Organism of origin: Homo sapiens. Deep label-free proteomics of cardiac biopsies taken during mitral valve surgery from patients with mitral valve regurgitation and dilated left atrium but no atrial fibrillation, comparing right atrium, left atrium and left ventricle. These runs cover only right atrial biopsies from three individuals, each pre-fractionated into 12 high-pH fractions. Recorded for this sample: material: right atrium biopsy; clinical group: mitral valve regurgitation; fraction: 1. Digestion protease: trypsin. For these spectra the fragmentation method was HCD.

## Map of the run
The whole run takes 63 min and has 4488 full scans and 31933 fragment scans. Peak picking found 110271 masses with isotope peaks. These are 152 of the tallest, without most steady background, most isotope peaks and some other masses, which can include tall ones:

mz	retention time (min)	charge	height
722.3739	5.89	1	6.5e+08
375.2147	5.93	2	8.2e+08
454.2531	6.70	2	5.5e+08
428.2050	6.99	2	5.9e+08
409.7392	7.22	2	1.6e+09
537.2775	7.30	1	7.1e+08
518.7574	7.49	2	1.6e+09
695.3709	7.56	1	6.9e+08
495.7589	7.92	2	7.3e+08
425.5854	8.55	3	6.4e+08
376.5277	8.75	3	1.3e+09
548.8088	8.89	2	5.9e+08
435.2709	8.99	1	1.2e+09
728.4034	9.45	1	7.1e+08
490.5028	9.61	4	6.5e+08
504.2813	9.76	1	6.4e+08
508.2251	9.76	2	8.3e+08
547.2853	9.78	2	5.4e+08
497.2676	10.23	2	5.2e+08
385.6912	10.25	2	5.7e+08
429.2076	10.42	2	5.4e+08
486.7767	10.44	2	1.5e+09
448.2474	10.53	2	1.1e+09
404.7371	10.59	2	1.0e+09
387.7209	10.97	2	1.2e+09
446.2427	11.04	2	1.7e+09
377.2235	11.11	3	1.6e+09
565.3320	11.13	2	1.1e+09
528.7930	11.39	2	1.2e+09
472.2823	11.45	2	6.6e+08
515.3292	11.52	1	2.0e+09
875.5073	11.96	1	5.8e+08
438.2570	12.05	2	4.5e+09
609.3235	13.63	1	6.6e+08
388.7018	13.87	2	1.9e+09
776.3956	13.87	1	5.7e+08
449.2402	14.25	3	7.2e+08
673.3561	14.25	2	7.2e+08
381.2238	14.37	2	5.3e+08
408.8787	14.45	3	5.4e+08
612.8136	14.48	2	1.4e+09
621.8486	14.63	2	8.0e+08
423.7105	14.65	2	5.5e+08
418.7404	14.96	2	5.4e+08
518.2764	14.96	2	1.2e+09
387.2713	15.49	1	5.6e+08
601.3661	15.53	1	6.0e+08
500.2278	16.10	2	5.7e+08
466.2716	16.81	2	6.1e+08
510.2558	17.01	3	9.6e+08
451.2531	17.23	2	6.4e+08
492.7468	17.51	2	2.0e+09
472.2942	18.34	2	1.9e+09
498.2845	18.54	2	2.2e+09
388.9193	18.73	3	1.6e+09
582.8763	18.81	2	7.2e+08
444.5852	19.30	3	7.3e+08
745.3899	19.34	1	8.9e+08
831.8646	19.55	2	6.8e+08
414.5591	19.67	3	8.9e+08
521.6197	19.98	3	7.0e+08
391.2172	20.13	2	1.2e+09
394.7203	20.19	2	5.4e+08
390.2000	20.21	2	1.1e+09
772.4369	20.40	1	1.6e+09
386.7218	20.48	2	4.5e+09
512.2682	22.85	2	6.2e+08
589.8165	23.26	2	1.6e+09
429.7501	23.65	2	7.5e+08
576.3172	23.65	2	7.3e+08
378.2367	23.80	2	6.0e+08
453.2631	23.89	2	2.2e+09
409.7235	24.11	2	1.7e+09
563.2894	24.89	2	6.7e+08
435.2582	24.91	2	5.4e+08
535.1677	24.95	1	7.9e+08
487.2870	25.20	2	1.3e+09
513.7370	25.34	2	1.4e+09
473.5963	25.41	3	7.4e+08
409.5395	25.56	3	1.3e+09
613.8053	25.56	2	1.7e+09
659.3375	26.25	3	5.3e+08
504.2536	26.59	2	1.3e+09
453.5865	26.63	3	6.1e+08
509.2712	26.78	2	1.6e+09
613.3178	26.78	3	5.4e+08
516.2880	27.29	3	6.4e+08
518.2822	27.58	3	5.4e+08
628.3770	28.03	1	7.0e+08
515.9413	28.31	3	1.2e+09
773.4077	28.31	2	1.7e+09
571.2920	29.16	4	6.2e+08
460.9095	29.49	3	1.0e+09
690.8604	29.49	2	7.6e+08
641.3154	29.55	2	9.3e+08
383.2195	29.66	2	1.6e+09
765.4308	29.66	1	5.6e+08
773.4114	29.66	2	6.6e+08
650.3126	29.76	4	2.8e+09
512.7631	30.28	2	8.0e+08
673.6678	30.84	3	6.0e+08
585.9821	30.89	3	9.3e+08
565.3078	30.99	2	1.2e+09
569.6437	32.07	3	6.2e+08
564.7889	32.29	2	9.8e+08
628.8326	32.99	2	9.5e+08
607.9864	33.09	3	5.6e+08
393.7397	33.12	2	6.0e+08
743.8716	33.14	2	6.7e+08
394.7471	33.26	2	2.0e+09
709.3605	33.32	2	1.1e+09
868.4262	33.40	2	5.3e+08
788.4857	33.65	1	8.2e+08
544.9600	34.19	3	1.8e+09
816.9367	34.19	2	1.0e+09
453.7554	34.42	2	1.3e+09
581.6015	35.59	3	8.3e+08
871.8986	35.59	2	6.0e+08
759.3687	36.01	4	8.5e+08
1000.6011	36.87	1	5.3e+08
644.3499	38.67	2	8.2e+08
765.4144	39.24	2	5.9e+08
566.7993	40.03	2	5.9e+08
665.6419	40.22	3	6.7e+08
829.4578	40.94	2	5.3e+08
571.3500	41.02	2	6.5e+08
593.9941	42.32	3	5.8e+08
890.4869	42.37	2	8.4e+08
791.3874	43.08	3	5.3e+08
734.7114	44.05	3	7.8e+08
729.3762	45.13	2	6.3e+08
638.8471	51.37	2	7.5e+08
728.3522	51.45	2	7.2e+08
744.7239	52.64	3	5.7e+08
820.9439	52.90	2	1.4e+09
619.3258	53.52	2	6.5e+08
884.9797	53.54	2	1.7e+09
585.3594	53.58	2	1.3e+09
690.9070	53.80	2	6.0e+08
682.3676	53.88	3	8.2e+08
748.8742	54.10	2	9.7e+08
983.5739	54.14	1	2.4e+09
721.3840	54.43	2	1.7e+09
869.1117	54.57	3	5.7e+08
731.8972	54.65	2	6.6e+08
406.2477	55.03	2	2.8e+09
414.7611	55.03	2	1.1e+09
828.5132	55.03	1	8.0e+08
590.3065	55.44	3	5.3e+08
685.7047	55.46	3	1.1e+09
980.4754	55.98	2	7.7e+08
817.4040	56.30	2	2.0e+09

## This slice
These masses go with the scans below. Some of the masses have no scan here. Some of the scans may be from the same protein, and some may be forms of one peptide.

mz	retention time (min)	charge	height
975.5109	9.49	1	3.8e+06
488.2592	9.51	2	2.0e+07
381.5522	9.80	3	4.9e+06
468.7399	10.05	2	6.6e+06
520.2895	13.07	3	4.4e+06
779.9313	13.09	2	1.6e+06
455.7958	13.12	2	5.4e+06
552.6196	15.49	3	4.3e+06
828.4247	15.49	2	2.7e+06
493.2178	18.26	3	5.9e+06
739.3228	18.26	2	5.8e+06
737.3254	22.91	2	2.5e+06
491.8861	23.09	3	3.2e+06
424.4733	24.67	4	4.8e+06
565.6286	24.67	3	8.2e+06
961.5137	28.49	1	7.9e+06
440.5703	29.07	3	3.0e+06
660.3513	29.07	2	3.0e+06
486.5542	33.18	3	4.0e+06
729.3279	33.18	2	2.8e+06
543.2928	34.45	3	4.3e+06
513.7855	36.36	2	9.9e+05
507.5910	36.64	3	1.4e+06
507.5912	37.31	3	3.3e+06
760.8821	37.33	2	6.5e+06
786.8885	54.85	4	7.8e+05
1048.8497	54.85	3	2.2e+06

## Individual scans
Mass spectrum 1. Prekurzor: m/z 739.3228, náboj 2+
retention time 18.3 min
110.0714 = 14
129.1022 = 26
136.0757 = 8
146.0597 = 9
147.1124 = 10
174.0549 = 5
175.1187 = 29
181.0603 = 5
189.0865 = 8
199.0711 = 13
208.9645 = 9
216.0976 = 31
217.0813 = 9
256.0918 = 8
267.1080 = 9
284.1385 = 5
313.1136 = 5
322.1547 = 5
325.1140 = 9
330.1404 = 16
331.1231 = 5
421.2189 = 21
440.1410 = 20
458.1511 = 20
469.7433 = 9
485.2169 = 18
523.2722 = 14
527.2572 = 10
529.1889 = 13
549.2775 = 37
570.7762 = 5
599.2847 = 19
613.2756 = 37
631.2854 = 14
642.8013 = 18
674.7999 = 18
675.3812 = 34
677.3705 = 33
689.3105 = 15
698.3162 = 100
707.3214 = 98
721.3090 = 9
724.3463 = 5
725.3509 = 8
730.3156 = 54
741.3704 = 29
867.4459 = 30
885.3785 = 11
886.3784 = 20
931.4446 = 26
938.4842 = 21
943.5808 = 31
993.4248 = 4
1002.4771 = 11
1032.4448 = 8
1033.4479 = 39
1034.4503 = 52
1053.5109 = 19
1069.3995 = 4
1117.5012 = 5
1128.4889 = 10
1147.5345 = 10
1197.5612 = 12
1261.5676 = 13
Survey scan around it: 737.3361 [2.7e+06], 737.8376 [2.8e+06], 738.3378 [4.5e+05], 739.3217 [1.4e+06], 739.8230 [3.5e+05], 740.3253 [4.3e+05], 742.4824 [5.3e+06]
Suggested sequence: ESGSDAW[+3.9949]KQYM[+15.9949]R
Posterior probability: 0.90
Source protein: Alpha-aminoadipic semialdehyde dehydrogenase (ALDH7A1, P49419)
Fragment assignments:
p-64(2+)	707.3214
p-18(2+)	730.3156
y4	613.2756
y4-64	549.2775
y5-64	677.3705
y6-64	867.4459
y1	175.1187
y5	741.3704
y6	931.4446
y3-64	421.2189
y7-64	938.4842
b5-18	458.1511
y8-64	1053.5109
y10-64(2+)	599.2847
y3	485.2169
y11-64(2+)	642.8013
y11(2+)	674.7999
y10(2+)	631.2854
b2-18	199.0711
b6-18	529.1889
y10	1261.5676
y10-64	1197.5612
y7	1002.4771
b2	217.0813
a2	189.0865
immonium Y	136.0757
b3-18	256.0918
y8	1117.5012
y2	322.1547
internal GSDA	331.1231
y5-17	724.3463
b9	993.4248

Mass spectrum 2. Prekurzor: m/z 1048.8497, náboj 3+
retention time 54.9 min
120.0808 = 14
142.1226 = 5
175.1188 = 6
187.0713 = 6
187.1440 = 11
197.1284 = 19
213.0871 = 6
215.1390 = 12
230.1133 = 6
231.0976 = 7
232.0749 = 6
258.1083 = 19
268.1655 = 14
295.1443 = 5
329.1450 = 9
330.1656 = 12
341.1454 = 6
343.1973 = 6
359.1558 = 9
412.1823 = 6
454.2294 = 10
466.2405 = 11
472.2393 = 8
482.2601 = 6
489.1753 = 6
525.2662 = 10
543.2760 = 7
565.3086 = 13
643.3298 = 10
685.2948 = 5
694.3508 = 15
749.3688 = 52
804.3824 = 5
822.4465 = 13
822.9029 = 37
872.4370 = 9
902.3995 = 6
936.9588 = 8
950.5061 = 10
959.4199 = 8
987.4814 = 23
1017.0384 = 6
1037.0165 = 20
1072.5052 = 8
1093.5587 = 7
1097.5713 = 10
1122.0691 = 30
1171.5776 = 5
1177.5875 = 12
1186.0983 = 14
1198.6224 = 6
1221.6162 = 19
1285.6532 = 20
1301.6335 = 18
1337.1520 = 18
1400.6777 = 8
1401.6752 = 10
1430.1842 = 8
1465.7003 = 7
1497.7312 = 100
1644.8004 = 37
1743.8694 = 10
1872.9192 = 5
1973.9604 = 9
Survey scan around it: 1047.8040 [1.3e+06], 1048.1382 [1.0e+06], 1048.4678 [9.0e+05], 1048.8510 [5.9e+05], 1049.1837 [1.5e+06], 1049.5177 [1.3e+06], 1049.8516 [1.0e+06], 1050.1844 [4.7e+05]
Suggested sequence: LTAGEAC[+57.0215]AQGLVTEVFPDSTFQKEVW[+3.9949]TR
Posterior probability: 0.85
Source protein: Enoyl-CoA delta isomerase 2 (ECI2, O75521)
Fragment assignments:
y12	1497.7312
y12(2+)	749.3688
y13	1644.8004
y13(2+)	822.9029
y19(2+)	1122.0691
y16(2+)	987.4814
y10	1285.6532
y17(2+)	1037.0165
b2-18	197.1284
y21(2+)	1221.6162
internal AGE	258.1083
y23(2+)	1337.1520
y22(2+)	1301.6335
y5	694.3508
y20(2+)	1186.0983
immonium F	120.0808
b3-18	268.1655
y6	822.4465
y4	565.3086
y20-17(2+)	1177.5875
b2	215.1390
internal VTE	330.1656
a2	187.1440
y3	466.2405
y8	1097.5713
y14	1743.8694
y10(2+)	643.3298
b6-18	525.2662
b14	1401.6752
y7	950.5061
b5-18	454.2294
y16	1973.9604
y14(2+)	872.4370
internal AGEA	329.1450
internal TAGE	359.1558
y15(2+)	936.9588
y11	1400.6777
b11	1072.5052
b10	959.4199
y25(2+)	1430.1842
b5	472.2393
internal TE	231.0976
b6	543.2760
y18(2+)	1093.5587
y26(2+)	1465.7003
b9	902.3995
y1	175.1188
internal GE	187.0713
y9	1198.6224
internal AC[+57.0215]	232.0749
internal PD	213.0871
internal TAG	230.1133
b4	343.1973
b7-18	685.2948
y15	1872.9192
b12	1171.5776

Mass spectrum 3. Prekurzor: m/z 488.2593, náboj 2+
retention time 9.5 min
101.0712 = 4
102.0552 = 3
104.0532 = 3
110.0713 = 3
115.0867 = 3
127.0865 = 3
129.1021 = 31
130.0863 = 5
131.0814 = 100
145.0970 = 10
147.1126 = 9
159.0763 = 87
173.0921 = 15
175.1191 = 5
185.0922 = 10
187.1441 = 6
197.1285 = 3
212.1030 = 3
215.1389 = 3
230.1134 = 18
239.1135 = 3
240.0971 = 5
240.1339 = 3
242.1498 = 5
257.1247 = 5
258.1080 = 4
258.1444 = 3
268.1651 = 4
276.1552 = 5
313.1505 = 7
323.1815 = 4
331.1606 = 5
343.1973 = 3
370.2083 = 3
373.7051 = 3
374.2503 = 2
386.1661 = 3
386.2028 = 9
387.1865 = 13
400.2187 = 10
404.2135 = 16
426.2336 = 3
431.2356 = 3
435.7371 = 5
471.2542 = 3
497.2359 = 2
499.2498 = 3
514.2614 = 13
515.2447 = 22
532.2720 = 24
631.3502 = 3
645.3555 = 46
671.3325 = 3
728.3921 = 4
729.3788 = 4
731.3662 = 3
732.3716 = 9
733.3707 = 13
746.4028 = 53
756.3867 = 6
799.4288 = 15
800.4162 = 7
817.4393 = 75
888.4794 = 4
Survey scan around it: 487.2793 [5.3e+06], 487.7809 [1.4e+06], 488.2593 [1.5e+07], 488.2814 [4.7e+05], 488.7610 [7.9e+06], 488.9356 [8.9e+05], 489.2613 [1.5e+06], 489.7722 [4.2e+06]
Suggested sequence: SAATLQQEK
Posterior probability: 0.99
Source protein: Fibulin-1 (FBLN1, P23142)
Fragment assignments:
a2	131.0814
b2	159.0763
y7	817.4393
y6	746.4028
y5	645.3555
y1-18	129.1021
y4	532.2720
y4-17	515.2447
b3	230.1134
y3	404.2135
internal AT	173.0921
y7-18	799.4288
y3-17	387.1865
y4-18	514.2614
y7-18(2+)	400.2187
internal AT-28	145.0970
y3-18	386.2028
y1	147.1126
y7-17	800.4162
b4-18	313.1505
internal TL-28	187.1441
y2	276.1552
b4	331.1606
internal LQ	242.1498
internal QE-18	240.0971
y1-17	130.0863
internal QQ	257.1247
y8-18(2+)	435.7371
internal QE	258.1080
y5(2+)	323.1815
immonium Q	101.0712
y8	888.4794
y6-17	729.3788
y6-18	728.3921
y2-18	258.1444
internal QQE	386.1661
internal TLQ	343.1973
internal LQQ	370.2083
internal TL	215.1389
y6(2+)	373.7051
immonium E	102.0552
internal TLQQ	471.2542
b3-18	212.1030
internal LQQE	499.2498
internal TL-18	197.1285
b5-18	426.2336

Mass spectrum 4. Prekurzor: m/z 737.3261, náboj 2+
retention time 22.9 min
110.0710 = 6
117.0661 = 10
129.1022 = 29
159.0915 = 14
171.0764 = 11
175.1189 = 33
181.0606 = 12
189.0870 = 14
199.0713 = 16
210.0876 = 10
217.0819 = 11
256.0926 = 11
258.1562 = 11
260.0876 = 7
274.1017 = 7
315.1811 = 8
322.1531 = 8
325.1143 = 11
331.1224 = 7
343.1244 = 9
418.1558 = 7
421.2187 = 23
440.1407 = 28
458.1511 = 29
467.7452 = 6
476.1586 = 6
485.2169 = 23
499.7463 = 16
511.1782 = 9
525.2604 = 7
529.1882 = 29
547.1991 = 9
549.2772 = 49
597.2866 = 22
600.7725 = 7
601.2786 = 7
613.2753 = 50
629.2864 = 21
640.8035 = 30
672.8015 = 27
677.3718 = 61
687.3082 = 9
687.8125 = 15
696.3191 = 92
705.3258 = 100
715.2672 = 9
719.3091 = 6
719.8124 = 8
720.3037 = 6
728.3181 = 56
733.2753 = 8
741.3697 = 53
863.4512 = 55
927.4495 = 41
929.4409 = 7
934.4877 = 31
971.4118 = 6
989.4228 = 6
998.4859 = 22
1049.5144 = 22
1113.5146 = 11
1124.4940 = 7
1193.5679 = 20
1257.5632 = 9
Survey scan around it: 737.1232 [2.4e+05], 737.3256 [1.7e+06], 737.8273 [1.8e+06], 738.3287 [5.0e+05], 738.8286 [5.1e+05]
Compared with scan 1, this peptide measures about 3.99 Da lighter. The peaks in common include that scan's b2, y1, y2, y3, y4 and y5. Moved by the same mass: scan 1's b9 to 989.4228, y6 to 927.4495, y7 to 998.4859, y8 to 1113.5146, y10 to 1257.5632.
Suggested sequence: ESGSDAWKQYM[+15.9949]R
Posterior probability: 0.99
Source protein: Alpha-aminoadipic semialdehyde dehydrogenase (ALDH7A1, P49419)
Fragment assignments:
p-64(2+)	705.3258
y5-64	677.3718
p-18(2+)	728.3181
y6-64	863.4512
y5	741.3697
y4	613.2753
y4-64	549.2772
y6	927.4495
y1	175.1189
y7-64	934.4877
y11-64(2+)	640.8035
b5-18	458.1511
b6-18	529.1882
y11(2+)	672.8015
y3	485.2169
y3-64	421.2187
y10-64(2+)	597.2866
y8-64	1049.5144
y7	998.4859
y10(2+)	629.2864
y10-64	1193.5679
b2-18	199.0713
y7(2+)	499.7463
immonium W	159.0915
a2	189.0870
y2-64	258.1562
y8	1113.5146
b3-18	256.0926
b2	217.0819
b6	547.1991
b4-18	343.1244
b7-18	715.2672
y10	1257.5632
b7	733.2753
internal WK	315.1811
y2	322.1531
y9(2+) isotope	601.2786
internal GSD	260.0876
b3	274.1017
y9(2+)	600.7725
internal GSDA	331.1224
y7-64(2+)	467.7452
b9	989.4228
b5	476.1586
b9-18	971.4118

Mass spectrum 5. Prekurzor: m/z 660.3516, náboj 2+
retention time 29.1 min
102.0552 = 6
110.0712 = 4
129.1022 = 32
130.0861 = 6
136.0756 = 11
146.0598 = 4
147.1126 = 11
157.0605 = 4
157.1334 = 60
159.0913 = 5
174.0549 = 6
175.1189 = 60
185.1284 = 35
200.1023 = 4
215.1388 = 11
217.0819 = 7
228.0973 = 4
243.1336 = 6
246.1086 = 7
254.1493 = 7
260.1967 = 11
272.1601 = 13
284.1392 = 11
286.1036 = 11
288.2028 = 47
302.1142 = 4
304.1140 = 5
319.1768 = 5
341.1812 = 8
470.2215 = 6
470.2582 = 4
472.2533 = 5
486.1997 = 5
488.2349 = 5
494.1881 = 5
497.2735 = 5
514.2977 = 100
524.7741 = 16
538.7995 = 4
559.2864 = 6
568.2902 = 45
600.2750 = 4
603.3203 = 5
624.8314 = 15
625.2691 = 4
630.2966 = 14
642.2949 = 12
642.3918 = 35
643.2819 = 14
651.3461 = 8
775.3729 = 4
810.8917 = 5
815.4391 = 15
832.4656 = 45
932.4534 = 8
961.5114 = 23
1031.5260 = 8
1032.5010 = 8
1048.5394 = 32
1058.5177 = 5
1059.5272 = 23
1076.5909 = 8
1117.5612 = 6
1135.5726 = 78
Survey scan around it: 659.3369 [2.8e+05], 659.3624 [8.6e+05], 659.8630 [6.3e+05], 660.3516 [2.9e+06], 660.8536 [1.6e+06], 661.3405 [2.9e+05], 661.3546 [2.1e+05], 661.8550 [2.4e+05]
Suggested sequence: ALSSEW[+3.9949]KPEIR
Posterior probability: 0.90
Source protein: Neural cell adhesion molecule 1 (NCAM1, P13591)
Fragment assignments:
y4	514.2977
y9	1135.5726
a2	157.1334
y1	175.1189
y2	288.2028
y9(2+)	568.2902
y6	832.4656
b2	185.1284
y5	642.3918
y8	1048.5394
y7	961.5114
y8(2+)	524.7741
y6-17	815.4391
y10(2+)	624.8314
b3	272.1601
internal SSE-18	286.1036
internal EI-28	215.1388
b4-18	341.1812
p-18(2+)	651.3461
b9	1032.5010
internal SE	217.0819
b3-18	254.1493
y9-18(2+)	559.2864
immonium E	102.0552
internal EI	243.1336
b5-18	470.2215
y9-18	1117.5612
b5	488.2349
y4-17	497.2735
internal W[+3.9949]K	319.1768
internal SSEW[+3.9949]	494.1881
immonium W	159.0913
y7-18(2+)	472.2533
internal SSE	304.1140

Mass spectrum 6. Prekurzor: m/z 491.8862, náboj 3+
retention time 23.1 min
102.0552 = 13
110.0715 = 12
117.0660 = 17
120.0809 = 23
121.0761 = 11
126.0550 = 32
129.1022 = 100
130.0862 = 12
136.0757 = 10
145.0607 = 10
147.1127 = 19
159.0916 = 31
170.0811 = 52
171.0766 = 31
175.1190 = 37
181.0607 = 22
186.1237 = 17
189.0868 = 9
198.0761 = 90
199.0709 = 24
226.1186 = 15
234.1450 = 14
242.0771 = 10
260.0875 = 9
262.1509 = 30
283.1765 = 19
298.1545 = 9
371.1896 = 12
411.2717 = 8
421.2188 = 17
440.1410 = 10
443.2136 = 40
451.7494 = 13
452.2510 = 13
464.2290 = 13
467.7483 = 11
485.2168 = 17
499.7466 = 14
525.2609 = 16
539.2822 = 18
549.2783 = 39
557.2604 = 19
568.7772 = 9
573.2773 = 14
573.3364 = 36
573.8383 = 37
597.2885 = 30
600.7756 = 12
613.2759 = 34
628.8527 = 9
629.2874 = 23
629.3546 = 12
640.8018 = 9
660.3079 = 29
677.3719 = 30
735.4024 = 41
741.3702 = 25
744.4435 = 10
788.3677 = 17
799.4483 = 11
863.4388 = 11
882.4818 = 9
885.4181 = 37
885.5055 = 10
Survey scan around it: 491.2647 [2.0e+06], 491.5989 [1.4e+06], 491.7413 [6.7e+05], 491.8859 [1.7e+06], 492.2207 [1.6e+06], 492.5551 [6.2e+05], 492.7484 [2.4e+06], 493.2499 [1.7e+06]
Same neutral mass as scan 4, in a different charge state and at about the same time. The peaks in common include that scan's y1, y3, y4, y5, y7(2+), y9(2+) and y10(2+).
Suggested sequence: ESGSDAWKQYM[+15.9949]R
Posterior probability: 0.99
Source protein: Alpha-aminoadipic semialdehyde dehydrogenase (ALDH7A1, P49419)
Fragment assignments:
y4-64	549.2783
y1	175.1190
y4	613.2759
immonium W	159.0916
y5-64	677.3719
y10-64(2+)	597.2885
y5	741.3702
b2-18	199.0709
y10(2+)	629.2874
y8(2+)	557.2604
y3	485.2168
y3-64	421.2188
y8-64(2+)	525.2609
y7(2+)	499.7466
y6(2+)	464.2290
a1	102.0552
y5(2+)	371.1896
y9(2+)	600.7756
y7-64(2+)	467.7483
immonium Y	136.0757
internal GSD-18	242.0771
y9-64(2+)	568.7772
internal GSD	260.0875
a2	189.0868

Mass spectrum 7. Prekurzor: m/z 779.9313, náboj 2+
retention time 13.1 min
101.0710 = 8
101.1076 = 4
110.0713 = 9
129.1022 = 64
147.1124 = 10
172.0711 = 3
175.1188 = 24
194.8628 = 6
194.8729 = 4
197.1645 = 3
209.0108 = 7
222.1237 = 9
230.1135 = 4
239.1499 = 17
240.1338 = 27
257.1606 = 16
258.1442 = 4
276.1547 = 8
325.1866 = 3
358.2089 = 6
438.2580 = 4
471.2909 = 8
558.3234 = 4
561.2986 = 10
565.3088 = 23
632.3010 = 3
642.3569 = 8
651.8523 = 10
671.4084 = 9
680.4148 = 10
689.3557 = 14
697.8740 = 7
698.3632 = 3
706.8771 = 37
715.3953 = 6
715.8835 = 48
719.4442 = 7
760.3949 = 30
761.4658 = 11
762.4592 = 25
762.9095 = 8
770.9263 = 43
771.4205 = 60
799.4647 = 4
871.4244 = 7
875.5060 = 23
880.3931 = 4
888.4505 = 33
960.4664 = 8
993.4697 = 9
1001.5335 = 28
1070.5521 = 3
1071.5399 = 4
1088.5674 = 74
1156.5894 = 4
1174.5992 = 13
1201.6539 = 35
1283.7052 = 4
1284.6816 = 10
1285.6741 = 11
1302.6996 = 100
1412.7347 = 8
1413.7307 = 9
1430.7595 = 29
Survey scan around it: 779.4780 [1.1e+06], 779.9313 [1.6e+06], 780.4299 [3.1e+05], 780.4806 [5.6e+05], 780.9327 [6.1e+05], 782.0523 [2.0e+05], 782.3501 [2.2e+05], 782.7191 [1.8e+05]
Suggested sequence: KQTLSLQAQREEK
Posterior probability: 0.99
Source protein: WASH complex subunit 2C (WASHC2C, Q9Y4E1)
Fragment assignments:
y11	1302.6996
y9	1088.5674
y1-18	129.1022
p-17(2+)	771.4205
y12(2+)	715.8835
p-18(2+)	770.9263
b12(2+)	706.8771
y10	1201.6539
y7	888.4505
y6	760.3949
y12	1430.7595
y8	1001.5335
b2-17	240.1338
b2-18	239.1499
b2	257.1606
y5	689.3557
y11-17	1285.6741
y4	561.2986
y11(2+)	651.8523
y1	147.1124
y11-18	1284.6816
y12-17	1413.7307
b6	671.4084
immonium Q	101.0710
b11(2+)	642.3569
y2	276.1547
b12	1412.7347
b4	471.2909
b12-18(2+)	697.8740
y7-17	871.4244
b3	358.2089
y9-17	1071.5399
b11	1283.7052
b5	558.3234
y2-18	258.1442
internal QT	230.1135
b7	799.4647
a1	101.1076
b12-17(2+)	698.3632
y9-18	1070.5521

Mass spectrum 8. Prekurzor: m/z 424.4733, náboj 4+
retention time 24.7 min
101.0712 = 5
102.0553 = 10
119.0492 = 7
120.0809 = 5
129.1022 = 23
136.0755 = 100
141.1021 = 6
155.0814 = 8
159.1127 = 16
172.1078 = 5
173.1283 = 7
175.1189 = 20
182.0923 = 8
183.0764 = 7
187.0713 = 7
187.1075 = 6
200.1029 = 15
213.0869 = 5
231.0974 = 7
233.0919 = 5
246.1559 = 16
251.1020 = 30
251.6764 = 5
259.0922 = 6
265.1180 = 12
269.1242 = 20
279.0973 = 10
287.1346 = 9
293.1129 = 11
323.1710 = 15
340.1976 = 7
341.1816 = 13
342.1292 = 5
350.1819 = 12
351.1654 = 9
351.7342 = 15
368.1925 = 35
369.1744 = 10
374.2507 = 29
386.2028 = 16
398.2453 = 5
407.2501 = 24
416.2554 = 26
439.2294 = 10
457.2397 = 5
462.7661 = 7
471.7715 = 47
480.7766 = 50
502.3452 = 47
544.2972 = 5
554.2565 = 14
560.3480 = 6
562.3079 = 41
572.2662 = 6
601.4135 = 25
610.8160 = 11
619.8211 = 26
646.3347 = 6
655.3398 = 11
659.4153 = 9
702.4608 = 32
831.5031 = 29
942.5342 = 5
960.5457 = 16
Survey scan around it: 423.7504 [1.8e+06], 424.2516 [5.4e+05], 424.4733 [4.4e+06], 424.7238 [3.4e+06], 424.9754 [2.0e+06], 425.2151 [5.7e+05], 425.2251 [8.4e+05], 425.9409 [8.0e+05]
Suggested sequence: QASVADYEETVKKAR
Posterior probability: 0.99
Source protein: Alpha-aminoadipic semialdehyde dehydrogenase (ALDH7A1, P49419)
Fragment assignments:
immonium Y	136.0755
y8(2+)	480.7766
y8-18(2+)	471.7715
y4	502.3452
y9(2+)	562.3079
b4-18	368.1925
y6	702.4608
internal DY-28	251.1020
y3	374.2507
y7	831.5031
y10(2+)	619.8211
y7(2+)	416.2554
y5	601.4135
y7-18(2+)	407.2501
b3-18	269.1242
y1	175.1189
b4	386.2028
y2	246.1559
y8	960.5457
internal SV-28	159.1127
b2	200.1029
y6(2+)	351.7342
b6-18	554.2565
internal YE-28	265.1180
y11(2+)	655.3398
y10-18(2+)	610.8160
internal YE	293.1129
immonium E	102.0553
b5-18	439.2294
b4-17	369.1744
internal DY	279.0973
b3	287.1346
b2-18	182.0923
internal ET	231.0974
b2-17	183.0764
internal AD	187.0713
b6	572.2662
internal EE	259.0922
y11-18(2+)	646.3347
internal SV	187.1075
y8-18	942.5342
y4(2+)	251.6764
b5	457.2397
a1	101.0712
a2	172.1078
internal ET-18	213.0869

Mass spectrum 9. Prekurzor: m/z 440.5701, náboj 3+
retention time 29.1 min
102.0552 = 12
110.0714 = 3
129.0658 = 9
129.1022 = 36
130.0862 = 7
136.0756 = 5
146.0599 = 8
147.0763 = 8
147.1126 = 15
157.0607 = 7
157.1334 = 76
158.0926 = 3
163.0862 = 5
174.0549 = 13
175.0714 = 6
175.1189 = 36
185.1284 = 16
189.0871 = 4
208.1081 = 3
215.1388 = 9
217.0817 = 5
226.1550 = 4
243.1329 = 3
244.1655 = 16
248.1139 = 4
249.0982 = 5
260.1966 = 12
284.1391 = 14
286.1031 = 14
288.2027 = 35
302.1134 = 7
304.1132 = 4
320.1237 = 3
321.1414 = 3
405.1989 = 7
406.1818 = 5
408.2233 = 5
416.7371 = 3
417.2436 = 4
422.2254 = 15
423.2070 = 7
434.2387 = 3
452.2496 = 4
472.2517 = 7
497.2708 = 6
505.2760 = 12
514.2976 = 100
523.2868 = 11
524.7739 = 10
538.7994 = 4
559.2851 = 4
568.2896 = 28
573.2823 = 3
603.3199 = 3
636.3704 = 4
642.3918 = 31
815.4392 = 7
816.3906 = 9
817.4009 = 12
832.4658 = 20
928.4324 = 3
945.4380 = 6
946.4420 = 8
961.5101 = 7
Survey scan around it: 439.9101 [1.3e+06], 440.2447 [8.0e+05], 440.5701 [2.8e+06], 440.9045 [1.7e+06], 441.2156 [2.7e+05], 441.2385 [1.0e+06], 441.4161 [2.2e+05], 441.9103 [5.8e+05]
The same neutral mass as scan 5, in a different charge state and at about the same time. Shared peaks include that scan's y1, y2, y4, y5, y6, y7, y8(2+) and y9(2+).
Suggested sequence: ALSSEW[+3.9949]KPEIR
Posterior probability: 0.90
Source protein: Neural cell adhesion molecule 1 (NCAM1, P13591)
Fragment assignments:
y4	514.2976
a2	157.1334
y1	175.1189
y2	288.2027
y5	642.3918
y9(2+)	568.2896
y6	832.4658
b2	185.1284
a3	244.1655
internal SSE-18	286.1031
immonium E	102.0552
y8(2+)	524.7739
internal EI-28	215.1388
internal SS-28	147.0763
y6-17	815.4392
internal SS-18	157.0607
y7-18(2+)	472.2517
y7	961.5101
internal EW[+3.9949]-18	302.1134
internal SS	175.0714
y4-17	497.2708
internal SE	217.0817
y6-17(2+)	408.2233
internal SE-28	189.0871
internal KP	226.1550
y9-18(2+)	559.2851
y3	417.2436
internal SSE	304.1132
internal EI	243.1329
internal EW[+3.9949]	320.1237
y1-17	158.0926
y6(2+)	416.7371

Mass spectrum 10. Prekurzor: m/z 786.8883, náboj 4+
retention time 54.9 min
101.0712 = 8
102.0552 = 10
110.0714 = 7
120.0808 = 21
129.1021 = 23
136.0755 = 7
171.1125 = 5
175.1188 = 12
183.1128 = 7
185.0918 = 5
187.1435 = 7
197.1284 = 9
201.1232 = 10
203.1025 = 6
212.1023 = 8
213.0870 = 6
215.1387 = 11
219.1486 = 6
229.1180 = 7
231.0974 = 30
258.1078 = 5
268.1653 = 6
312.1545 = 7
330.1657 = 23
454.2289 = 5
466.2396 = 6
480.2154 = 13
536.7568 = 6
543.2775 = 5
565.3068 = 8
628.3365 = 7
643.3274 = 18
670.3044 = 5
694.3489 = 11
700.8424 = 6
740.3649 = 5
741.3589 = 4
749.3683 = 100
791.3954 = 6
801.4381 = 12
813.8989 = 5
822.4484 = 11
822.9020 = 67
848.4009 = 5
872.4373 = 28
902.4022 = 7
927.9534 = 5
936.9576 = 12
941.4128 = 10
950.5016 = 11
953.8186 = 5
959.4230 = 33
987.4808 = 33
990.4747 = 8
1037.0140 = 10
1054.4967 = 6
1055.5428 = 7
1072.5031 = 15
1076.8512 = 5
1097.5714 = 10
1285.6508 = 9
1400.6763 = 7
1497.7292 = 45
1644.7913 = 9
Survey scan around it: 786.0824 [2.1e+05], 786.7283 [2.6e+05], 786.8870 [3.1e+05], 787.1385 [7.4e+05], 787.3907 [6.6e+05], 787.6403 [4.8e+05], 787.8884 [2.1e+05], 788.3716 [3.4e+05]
Same neutral mass as scan 2, in a different charge state and at about the same time. Shared peaks include that scan's y12, y12(2+), y13, y13(2+), y14(2+), y15(2+), y16(2+) and y17(2+).
Suggested sequence: LTAGEAC[+57.0215]AQGLVTEVFPDSTFQKEVW[+3.9949]TR
Posterior probability: 0.85
Source protein: Enoyl-CoA delta isomerase 2 (ECI2, O75521)
Fragment assignments:
y12(2+)	749.3683
y13(2+)	822.9020
y12	1497.7292
b10	959.4230
y16(2+)	987.4808
internal TE	231.0974
y14(2+)	872.4373
internal VTE	330.1657
immonium F	120.0808
y10(2+)	643.3274
b11	1072.5031
y15(2+)	936.9576
y1	175.1188
y5	694.3489
y7	950.5016
b2	215.1387
y6	822.4484
y8	1097.5714
b10-18	941.4128
internal VT	201.1232
immonium E	102.0552
y17(2+)	1037.0140
y10	1285.6508
y13	1644.7913
b2-18	197.1284
y4	565.3068
immonium Q	101.0712
internal VTE-18	312.1545
a2	187.1435
b9	902.4022
y11	1400.6763
internal VT-18	183.1128
internal EV	229.1180
internal TE-28	203.1025
y11(2+)	700.8424
internal PD	213.0870
y3	466.2396
b11-18	1054.4967
b3-18	268.1653
y15-18(2+)	927.9534
internal AGE	258.1078
y12-18(2+)	740.3649
y13-18(2+)	813.8989
internal GL	171.1125
b6	543.2775
b5-18	454.2289
internal PD-28	185.0918

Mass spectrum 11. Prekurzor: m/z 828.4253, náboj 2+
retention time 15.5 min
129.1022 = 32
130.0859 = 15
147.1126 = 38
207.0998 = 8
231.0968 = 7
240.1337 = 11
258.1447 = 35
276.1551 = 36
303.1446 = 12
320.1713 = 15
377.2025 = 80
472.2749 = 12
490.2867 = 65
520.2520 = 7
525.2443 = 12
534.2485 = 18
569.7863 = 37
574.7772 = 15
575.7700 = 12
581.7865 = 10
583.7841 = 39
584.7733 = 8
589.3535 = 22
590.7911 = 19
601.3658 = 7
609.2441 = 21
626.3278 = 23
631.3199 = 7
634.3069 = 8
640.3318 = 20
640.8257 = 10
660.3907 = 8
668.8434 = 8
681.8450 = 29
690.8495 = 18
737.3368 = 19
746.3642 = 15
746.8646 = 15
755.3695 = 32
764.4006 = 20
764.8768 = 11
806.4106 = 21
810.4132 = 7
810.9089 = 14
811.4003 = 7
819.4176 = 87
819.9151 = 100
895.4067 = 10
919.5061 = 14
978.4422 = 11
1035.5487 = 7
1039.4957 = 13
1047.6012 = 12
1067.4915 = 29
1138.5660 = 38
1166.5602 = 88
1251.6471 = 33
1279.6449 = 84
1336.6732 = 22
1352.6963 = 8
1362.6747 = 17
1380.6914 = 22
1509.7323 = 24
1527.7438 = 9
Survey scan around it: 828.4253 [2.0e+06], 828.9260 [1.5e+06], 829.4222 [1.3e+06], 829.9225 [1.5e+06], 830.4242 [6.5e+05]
Suggested sequence: YRC[+57.0215]EKGTTAVLTEK
Posterior probability: 0.99
Source protein: Proteasome subunit beta type-7 (PSMB7, Q99436)
Fragment assignments:
p-17(2+)	819.9151
b10	1166.5602
p-18(2+)	819.4176
b11	1279.6449
y3	377.2025
y4	490.2867
b10(2+)	583.7841
y1	147.1126
a10	1138.5660
y2	276.1551
y2-18	258.1447
a11	1251.6471
b13(2+)	755.3695
y1-18	129.1022
b9	1067.4915
b12-18(2+)	681.8450
b13	1509.7323
b12	1380.6914
y5	589.3535
y12	1336.6732
b4	609.2441
b11(2+)	640.3318
b5	737.3368
b9(2+)	534.2485
b12(2+)	690.8495
b12-18	1362.6747
b10-18(2+)	574.7772
b13-17(2+)	746.8646
y1-17	130.0859
b2	320.1713
b13-18(2+)	746.3642
y9	919.5061
a9	1039.4957
b9-18(2+)	525.2443
y10	1047.6012
y4-18	472.2749
b2-17	303.1446
b8-18	978.4422
b7	895.4067
y12(2+)	668.8434
a12	1352.6963
y6	660.3907
b11-18(2+)	631.3199
internal TE	231.0968

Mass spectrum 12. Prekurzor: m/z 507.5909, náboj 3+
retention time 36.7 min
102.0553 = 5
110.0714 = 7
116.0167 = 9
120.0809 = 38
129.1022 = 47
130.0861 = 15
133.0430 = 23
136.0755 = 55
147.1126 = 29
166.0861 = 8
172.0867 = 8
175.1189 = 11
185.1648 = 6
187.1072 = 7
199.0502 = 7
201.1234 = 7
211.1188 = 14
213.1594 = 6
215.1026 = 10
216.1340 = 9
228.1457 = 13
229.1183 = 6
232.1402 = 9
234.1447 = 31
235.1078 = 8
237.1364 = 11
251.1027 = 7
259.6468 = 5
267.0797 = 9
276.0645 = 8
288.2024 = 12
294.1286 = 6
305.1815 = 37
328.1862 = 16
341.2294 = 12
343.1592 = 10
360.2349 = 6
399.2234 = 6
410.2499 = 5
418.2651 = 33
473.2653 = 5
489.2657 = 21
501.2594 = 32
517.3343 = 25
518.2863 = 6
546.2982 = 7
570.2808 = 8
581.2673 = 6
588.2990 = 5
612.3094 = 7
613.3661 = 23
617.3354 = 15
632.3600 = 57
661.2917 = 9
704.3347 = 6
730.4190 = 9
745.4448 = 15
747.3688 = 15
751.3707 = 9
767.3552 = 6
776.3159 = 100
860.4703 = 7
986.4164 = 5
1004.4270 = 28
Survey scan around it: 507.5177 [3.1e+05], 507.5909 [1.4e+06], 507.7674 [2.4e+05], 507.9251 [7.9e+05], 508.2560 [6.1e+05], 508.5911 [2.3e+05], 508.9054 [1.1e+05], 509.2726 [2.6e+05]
Suggested sequence: ARIC[+57.0215]C[+57.0215]DLDVLASK
Posterior probability: 0.99
Source protein: Propionyl-CoA carboxylase beta chain, mitochondrial (PCCB, P05166)
Fragment assignments:
b6	776.3159
y6	632.3600
y1-18	129.1022
y3	305.1815
y4	418.2651
b4	501.2594
y2	234.1447
y1	147.1126
b8	1004.4270
y5	517.3343
immonium C(cam)	133.0430
internal LDV	328.1862
y1-17	130.0861
y7	745.4448
b2-17	211.1188
b2	228.1457
b3	341.2294
internal DV	215.1026
y2-18	216.1340
b5	661.2917
internal C[+57.0215]D	276.0645
internal DV-28	187.1072
y4-17(2+)	201.1234
y8	860.4703
internal DVLA	399.2234
internal VL	213.1594
internal VL-28	185.1648
internal DL	229.1183
b8-18	986.4164
a4	473.2653

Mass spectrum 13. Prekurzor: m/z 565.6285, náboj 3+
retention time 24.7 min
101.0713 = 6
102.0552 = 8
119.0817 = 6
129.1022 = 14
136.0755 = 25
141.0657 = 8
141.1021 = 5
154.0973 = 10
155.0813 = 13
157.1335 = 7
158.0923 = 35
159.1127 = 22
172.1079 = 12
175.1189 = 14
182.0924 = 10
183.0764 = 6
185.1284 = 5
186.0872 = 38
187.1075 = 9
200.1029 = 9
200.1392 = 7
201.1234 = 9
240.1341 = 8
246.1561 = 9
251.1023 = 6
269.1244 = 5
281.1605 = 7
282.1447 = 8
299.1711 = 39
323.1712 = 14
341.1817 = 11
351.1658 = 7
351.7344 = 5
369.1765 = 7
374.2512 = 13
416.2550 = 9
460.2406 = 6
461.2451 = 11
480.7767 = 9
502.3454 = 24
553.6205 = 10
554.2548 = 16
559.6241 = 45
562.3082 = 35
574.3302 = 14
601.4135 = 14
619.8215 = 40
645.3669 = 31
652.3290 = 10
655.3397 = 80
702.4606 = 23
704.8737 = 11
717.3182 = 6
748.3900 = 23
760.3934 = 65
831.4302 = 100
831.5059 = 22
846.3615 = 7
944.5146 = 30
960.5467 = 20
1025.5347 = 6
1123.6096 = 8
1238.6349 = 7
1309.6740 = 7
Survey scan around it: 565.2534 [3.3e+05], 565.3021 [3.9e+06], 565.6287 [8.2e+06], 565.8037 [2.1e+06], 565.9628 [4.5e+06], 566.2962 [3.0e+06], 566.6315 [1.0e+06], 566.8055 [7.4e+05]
The same neutral mass as scan 8, in a different charge state and at about the same time. The peaks in common include that scan's y6(2+), y7, y7(2+), y8, y8(2+), y9(2+), y10(2+) and y11(2+).
Suggested sequence: QASVADYEETVKKAR
Posterior probability: 0.99
Source protein: Alpha-aminoadipic semialdehyde dehydrogenase (ALDH7A1, P49419)
Fragment assignments:
y11(2+)	655.3397
p-18(3+)	559.6241
y10(2+)	619.8215
y9(2+)	562.3082
y1-17	158.0923
immonium Y	136.0755
y4	502.3454
y13(2+)	748.3900
y6	702.4606
y7	831.5059
internal SV-28	159.1127
y8	960.5467
b6-18	554.2548
y5	601.4135
y1	175.1189
y3	374.2512
a2	172.1079
y12(2+)	704.8737
b2-18	182.0924
internal SV	187.1075
y2	246.1561
internal TV	201.1234
b2	200.1029
y7(2+)	416.2550
y8(2+)	480.7767
immonium E	102.0552
y9	1123.6096
b8-18	846.3615
b4-17	369.1765
y11	1309.6740
internal KA	200.1392
y10	1238.6349
a1	101.0713
b7-18	717.3182
b2-17	183.0764
y6(2+)	351.7344
b3-18	269.1244

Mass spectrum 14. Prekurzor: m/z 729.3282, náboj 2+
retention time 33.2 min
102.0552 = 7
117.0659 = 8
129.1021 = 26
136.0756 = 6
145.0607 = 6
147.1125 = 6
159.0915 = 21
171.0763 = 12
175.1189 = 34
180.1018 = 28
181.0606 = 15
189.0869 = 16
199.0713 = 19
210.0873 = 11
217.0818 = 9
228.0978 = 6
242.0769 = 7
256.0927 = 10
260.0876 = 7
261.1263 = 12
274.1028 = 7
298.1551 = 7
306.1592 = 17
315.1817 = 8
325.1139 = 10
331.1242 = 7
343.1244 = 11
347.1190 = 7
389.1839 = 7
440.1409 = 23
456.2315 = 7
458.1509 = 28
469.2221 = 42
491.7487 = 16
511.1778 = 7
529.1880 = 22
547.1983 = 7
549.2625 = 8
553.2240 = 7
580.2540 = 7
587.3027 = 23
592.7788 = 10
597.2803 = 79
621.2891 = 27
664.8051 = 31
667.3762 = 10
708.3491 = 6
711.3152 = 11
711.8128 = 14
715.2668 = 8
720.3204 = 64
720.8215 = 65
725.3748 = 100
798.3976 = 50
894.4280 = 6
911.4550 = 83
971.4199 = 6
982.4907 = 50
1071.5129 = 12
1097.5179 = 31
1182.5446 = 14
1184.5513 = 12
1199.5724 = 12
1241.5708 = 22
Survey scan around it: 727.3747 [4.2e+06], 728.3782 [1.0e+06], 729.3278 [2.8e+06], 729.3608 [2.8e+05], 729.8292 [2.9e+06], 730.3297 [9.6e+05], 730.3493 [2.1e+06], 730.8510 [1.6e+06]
Relative to scan 6, the neutral mass is about 15.99 Da lighter. Shared peaks include scan 6's y1. Moved by the same mass, divided by the ion's charge: that scan's y3 to 469.2221, y4 to 597.2803, y5 to 725.3748, y6(2+) to 456.2315, y7(2+) to 491.7487.
Suggested sequence: ESGSDAWKQYMR
Posterior probability: 0.99
Source protein: Alpha-aminoadipic semialdehyde dehydrogenase (ALDH7A1, P49419)
Fragment assignments:
y5	725.3748
y6	911.4550
y4	597.2803
p-18(2+) isotope	720.8215
p-18(2+)	720.3204
y7	982.4907
y3	469.2221
y1	175.1189
y11(2+)	664.8051
y8	1097.5179
b5-18	458.1509
y10(2+)	621.2891
b6-18	529.1880
y10	1241.5708
immonium W	159.0915
b2-18	199.0713
y2	306.1592
y7(2+)	491.7487
a2	189.0869
y9	1184.5513
b4-18	343.1244
y9(2+)	592.7788
b3-18	256.0927
b2	217.0818
y8(2+)	549.2625
internal SG-28	117.0659
b7-18	715.2668
internal WK	315.1817
y4-17	580.2540
internal SGSD	347.1190
internal GSD	260.0876
b3	274.1028
internal GSDA	331.1242
a1	102.0552
internal GSD-18	242.0769
y6(2+)	456.2315
b6	547.1983
y5-17	708.3491
y6-17	894.4280
b9-18	971.4199
internal SG	145.0607
immonium Y	136.0756

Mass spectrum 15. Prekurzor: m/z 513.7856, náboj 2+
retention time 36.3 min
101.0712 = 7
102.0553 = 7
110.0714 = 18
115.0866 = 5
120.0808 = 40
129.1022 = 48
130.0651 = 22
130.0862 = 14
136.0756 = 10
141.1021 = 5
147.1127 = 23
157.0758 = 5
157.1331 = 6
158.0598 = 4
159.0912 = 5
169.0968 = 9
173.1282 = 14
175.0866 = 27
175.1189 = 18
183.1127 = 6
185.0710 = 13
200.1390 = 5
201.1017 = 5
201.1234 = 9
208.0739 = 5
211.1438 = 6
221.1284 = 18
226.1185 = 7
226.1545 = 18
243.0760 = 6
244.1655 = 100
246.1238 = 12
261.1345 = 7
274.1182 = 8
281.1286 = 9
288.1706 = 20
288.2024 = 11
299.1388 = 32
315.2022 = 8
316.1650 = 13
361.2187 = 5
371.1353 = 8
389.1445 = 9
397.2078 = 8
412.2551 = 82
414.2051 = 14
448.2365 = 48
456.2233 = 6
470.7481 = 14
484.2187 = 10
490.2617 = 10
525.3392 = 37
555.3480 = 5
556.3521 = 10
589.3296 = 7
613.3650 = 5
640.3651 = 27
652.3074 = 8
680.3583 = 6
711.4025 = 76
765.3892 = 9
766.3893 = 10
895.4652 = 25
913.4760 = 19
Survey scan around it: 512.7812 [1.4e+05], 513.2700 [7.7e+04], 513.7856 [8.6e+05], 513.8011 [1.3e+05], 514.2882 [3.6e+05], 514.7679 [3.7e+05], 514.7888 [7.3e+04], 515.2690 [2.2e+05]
Suggested sequence: IW[+15.9949]ADIPAPK
Posterior probability: 0.90
Source protein: Alpha-aminoadipic semialdehyde dehydrogenase (ALDH7A1, P49419)
Fragment assignments:
y2	244.1655
y4	412.2551
y7	711.4025
y1-18	129.1022
y8-18(2+)	448.2365
y5	525.3392
y6	640.3651
y8-18	895.4652
y1	147.1127
a2	288.1706
y8	913.4760
y2-18	226.1545
y1-17	130.0862
b2	316.1650
internal W[+15.9949]A-28	246.1238
b4-18	484.2187
internal PA	169.0968
internal W[+15.9949]AD	389.1445
b7-18	765.3892
internal ADIP	397.2078
internal W[+15.9949]A	274.1182
y3	315.2022
internal IP	211.1438
immonium W	159.0912
internal PA-28	141.1021

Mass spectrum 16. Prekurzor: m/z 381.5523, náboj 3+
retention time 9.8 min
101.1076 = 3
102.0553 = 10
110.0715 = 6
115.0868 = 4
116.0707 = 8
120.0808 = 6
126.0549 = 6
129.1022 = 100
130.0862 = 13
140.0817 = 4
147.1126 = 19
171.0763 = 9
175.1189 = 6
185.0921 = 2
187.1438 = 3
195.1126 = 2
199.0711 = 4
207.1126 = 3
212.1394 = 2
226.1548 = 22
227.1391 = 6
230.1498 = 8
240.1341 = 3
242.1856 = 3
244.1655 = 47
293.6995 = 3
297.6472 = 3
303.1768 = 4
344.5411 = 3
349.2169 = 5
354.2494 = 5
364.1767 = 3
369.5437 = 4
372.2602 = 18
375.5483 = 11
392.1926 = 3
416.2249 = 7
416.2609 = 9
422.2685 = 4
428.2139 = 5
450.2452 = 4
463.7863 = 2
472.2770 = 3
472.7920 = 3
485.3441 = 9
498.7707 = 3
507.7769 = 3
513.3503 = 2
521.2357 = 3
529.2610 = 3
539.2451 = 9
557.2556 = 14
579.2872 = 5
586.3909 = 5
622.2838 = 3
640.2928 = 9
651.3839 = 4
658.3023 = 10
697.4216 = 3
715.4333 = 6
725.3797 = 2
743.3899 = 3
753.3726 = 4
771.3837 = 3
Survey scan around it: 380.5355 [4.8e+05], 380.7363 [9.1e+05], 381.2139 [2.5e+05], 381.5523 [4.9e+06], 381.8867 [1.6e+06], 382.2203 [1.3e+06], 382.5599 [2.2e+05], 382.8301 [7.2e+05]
Suggested sequence: [-17.0265]-QSTKETLKPK
Posterior probability: 0.99
Source protein: Ankyrin-3 (ANK3, Q12955)
Fragment assignments:
y1-18	129.1022
y2	244.1655
y2-18	226.1548
y1	147.1126
y3	372.2602
b5	557.2556
y1-17	130.0862
p-18(3+)	375.5483
b6	658.3023
immonium E	102.0553
b5-18	539.2451
y4	485.3441
b6-18	640.2928
a2	171.0763
internal TK	230.1498
y2-17	227.1391
y6	715.4333
y3-18	354.2494
y5	586.3909
b4	428.2139
y6-18(2+)	349.2169
y7(2+)	422.2685
b2	199.0711
b8(2+)	450.2452
b7-18	753.3726
b7	771.3837
y8(2+)	472.7920
y9(3+)	344.5411
internal KETL	472.2770
y6-18	697.4216
internal LK	242.1856
a5	529.2610
b9(2+)	498.7707
y5(2+)	293.6995
a7	743.3899
immonium K	101.1076
internal TK-18	212.1394
y8-18(2+)	463.7863

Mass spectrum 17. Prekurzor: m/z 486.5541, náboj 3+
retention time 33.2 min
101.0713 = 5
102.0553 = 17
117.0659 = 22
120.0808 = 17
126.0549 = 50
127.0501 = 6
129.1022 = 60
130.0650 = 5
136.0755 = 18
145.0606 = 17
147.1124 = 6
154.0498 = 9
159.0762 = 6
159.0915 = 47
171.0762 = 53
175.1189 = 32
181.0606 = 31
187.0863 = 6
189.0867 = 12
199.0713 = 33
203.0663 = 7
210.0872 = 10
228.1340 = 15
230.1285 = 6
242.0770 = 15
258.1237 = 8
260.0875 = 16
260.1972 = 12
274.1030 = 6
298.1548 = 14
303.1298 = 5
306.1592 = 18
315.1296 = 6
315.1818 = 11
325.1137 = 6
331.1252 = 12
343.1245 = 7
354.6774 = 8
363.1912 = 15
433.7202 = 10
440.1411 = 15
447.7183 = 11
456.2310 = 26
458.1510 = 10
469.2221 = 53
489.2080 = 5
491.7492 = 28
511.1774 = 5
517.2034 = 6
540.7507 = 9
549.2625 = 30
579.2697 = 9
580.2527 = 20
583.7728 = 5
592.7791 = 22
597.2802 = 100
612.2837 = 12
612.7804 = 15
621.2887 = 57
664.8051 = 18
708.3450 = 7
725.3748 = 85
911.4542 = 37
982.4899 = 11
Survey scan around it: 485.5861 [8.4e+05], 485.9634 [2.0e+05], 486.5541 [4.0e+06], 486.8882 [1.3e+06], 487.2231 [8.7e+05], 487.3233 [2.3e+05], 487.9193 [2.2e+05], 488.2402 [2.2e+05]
The same neutral mass as scan 14, in a different charge state and at about the same time. Recurring here: that scan's y6, y6(2+), y7, y7(2+), y8(2+), y9(2+), y10(2+) and y11(2+).
Suggested sequence: ESGSDAWKQYMR
Posterior probability: 0.99
Source protein: Alpha-aminoadipic semialdehyde dehydrogenase (ALDH7A1, P49419)
Fragment assignments:
y4	597.2802
y5	725.3748
y10(2+)	621.2887
y3	469.2221
immonium W	159.0915
y6	911.4542
b2-18	199.0713
y1	175.1189
y8(2+)	549.2625
y7(2+)	491.7492
y6(2+)	456.2310
y9(2+)	592.7791
internal SG-28	117.0659
y4-17	580.2527
immonium Y	136.0755
y2	306.1592
y11(2+)	664.8051
internal SG	145.0606
a1	102.0553
internal GSD	260.0875
y5(2+)	363.1912
internal GSD-18	242.0770
y10-17(2+)	612.7804
internal GSDA	331.1252
a2	189.0867
y10-18(2+)	612.2837
y7	982.4899
y6-17(2+)	447.7183
internal WK	315.1818
b5-18	458.1510
y8-17(2+)	540.7507
y4-18	579.2697
internal AW	258.1237
y5-17(2+)	354.6774
b4-18	343.1245
y5-17	708.3450
internal SD	203.0663
internal AW-28	230.1285
b3	274.1030
internal SG-18	127.0501
immonium Q	101.0713
y9-18(2+)	583.7728

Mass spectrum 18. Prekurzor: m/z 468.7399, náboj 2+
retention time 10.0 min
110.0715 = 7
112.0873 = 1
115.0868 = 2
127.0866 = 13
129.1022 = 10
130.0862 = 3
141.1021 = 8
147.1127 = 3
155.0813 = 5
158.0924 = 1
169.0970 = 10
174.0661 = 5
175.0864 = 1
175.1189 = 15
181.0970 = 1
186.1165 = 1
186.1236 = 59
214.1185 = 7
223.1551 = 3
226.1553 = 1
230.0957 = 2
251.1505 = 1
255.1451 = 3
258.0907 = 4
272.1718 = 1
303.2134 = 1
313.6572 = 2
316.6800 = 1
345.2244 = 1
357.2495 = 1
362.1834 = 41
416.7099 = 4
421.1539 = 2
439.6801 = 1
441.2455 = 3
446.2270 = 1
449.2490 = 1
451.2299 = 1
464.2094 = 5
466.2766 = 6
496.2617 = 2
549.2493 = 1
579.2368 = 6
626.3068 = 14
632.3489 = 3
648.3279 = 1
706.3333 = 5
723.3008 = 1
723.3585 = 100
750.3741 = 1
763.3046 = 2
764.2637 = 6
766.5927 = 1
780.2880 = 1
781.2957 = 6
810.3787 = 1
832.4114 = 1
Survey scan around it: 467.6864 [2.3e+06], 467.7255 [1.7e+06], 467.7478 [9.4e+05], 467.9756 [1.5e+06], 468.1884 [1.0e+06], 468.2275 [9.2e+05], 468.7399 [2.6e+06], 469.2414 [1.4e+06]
Suggested sequence: NVPC[+57.0215]YKR
Posterior probability: 0.99
Source protein: Ubiquitin-like-conjugating enzyme ATG3 (ATG3, Q9NT62)
Fragment assignments:
y5	723.3585
a2	186.1236
y5(2+)	362.1834
y1	175.1189
y4	626.3068
b2	214.1185
y3	466.2766
y5-17	706.3333
internal PC[+57.0215]	258.0907
internal PC[+57.0215]-28	230.0957
internal PC[+57.0215]Y	421.1539
y4(2+)	313.6572
y1-17	158.0924
y2	303.2134
internal PC[+57.0215]YK	549.2493
immonium R-17	112.0873
y3-17	449.2490

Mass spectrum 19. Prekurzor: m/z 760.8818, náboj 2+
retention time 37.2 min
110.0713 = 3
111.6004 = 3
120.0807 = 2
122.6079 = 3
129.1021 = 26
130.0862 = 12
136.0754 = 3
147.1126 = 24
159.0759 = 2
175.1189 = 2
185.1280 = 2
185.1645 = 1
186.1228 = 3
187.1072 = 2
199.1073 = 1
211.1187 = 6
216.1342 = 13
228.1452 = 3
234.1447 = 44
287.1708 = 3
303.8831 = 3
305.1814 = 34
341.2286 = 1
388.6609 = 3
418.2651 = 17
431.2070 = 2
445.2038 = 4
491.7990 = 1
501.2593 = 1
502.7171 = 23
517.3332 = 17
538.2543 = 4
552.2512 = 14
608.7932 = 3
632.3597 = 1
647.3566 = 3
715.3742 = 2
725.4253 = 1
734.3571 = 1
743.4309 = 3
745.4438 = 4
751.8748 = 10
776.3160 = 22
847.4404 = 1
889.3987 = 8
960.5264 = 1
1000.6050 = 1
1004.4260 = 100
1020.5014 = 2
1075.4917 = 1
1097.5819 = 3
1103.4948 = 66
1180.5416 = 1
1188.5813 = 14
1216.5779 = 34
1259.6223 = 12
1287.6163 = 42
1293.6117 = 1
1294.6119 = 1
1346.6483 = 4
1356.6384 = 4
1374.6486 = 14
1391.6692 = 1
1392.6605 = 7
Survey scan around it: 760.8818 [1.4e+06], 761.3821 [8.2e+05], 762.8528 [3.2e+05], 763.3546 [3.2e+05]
The same neutral mass as scan 12, at another charge. Shared peaks include that scan's b8, y1, y2, y3, y4, y5, y6 and y7.
Suggested sequence: ARIC[+57.0215]C[+57.0215]DLDVLASK
Posterior probability: 0.99
Source protein: Propionyl-CoA carboxylase beta chain, mitochondrial (PCCB, P05166)
Fragment assignments:
b8	1004.4260
b9	1103.4948
y2	234.1447
b11	1287.6163
b10	1216.5779
y3	305.1814
y1-18	129.1021
y1	147.1126
b8(2+)	502.7171
b6	776.3160
y5	517.3332
y4	418.2651
a10	1188.5813
b9(2+)	552.2512
b12	1374.6486
y2-18	216.1342
a11	1259.6223
y1-17	130.0862
p-18(2+)	751.8748
b7	889.3987
b2-17	211.1187
b7(2+)	445.2038
y7	745.4438
a12	1346.6483
b12-18	1356.6384
y3-18	287.1708
b6(2+)	388.6609
b2	228.1452
b10(2+)	608.7932
internal AS	159.0759
y9	1020.5014
internal LA	185.1280
b3	341.2286
y6	632.3597
y11 isotope	1294.6119
y11	1293.6117
b4	501.2593
y10	1180.5416
Another precursor seems to contribute: NNPVHLITEEDLK, 2+, precursor 761.40. Ions: y6 734.3571, y7 847.4404, y8 960.5264, y9 1097.5819

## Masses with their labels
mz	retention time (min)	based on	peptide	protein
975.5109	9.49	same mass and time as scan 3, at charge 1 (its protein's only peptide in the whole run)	SAATLQQEK	FBLN1 (rests on one peptide)
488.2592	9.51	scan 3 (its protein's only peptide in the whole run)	SAATLQQEK	FBLN1 (rests on one peptide)
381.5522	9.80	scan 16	[-17.0265]-QSTKETLKPK	ANK3
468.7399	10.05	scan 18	NVPC[+57.0215]YKR	ATG3
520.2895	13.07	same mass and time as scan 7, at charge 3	KQTLSLQAQREEK	WASHC2C
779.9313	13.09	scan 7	KQTLSLQAQREEK	WASHC2C
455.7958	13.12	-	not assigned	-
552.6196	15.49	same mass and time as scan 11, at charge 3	YRC[+57.0215]EKGTTAVLTEK	PSMB7
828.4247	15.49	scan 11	YRC[+57.0215]EKGTTAVLTEK	PSMB7
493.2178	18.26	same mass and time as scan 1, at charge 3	ESGSDAW[+3.9949]KQYM[+15.9949]R	ALDH7A1
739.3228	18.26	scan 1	ESGSDAW[+3.9949]KQYM[+15.9949]R	ALDH7A1
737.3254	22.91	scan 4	ESGSDAWKQYM[+15.9949]R	ALDH7A1
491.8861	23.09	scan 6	ESGSDAWKQYM[+15.9949]R	ALDH7A1
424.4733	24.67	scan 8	QASVADYEETVKKAR	ALDH7A1
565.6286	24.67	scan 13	QASVADYEETVKKAR	ALDH7A1
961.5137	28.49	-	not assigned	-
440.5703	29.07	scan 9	ALSSEW[+3.9949]KPEIR	NCAM1
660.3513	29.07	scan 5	ALSSEW[+3.9949]KPEIR	NCAM1
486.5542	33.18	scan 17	ESGSDAWKQYMR	ALDH7A1
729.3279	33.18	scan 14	ESGSDAWKQYMR	ALDH7A1
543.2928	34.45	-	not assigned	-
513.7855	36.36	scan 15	IW[+15.9949]ADIPAPK	ALDH7A1
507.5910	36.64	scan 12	ARIC[+57.0215]C[+57.0215]DLDVLASK	PCCB
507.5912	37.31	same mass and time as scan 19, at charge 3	ARIC[+57.0215]C[+57.0215]DLDVLASK	PCCB
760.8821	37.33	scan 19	ARIC[+57.0215]C[+57.0215]DLDVLASK	PCCB
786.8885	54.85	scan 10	LTAGEAC[+57.0215]AQGLVTEVFPDSTFQKEVW[+3.9949]TR	ECI2
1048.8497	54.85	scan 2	LTAGEAC[+57.0215]AQGLVTEVFPDSTFQKEVW[+3.9949]TR	ECI2

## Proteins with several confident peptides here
- Scans 1, 4, 6, 8, 13, 14, 15 and 17: 3 peptides of Alpha-aminoadipic semialdehyde dehydrogenase (ALDH7A1, P49419). These scans cover residues 82-96, 101-109 and 507-518 of its 539 residues.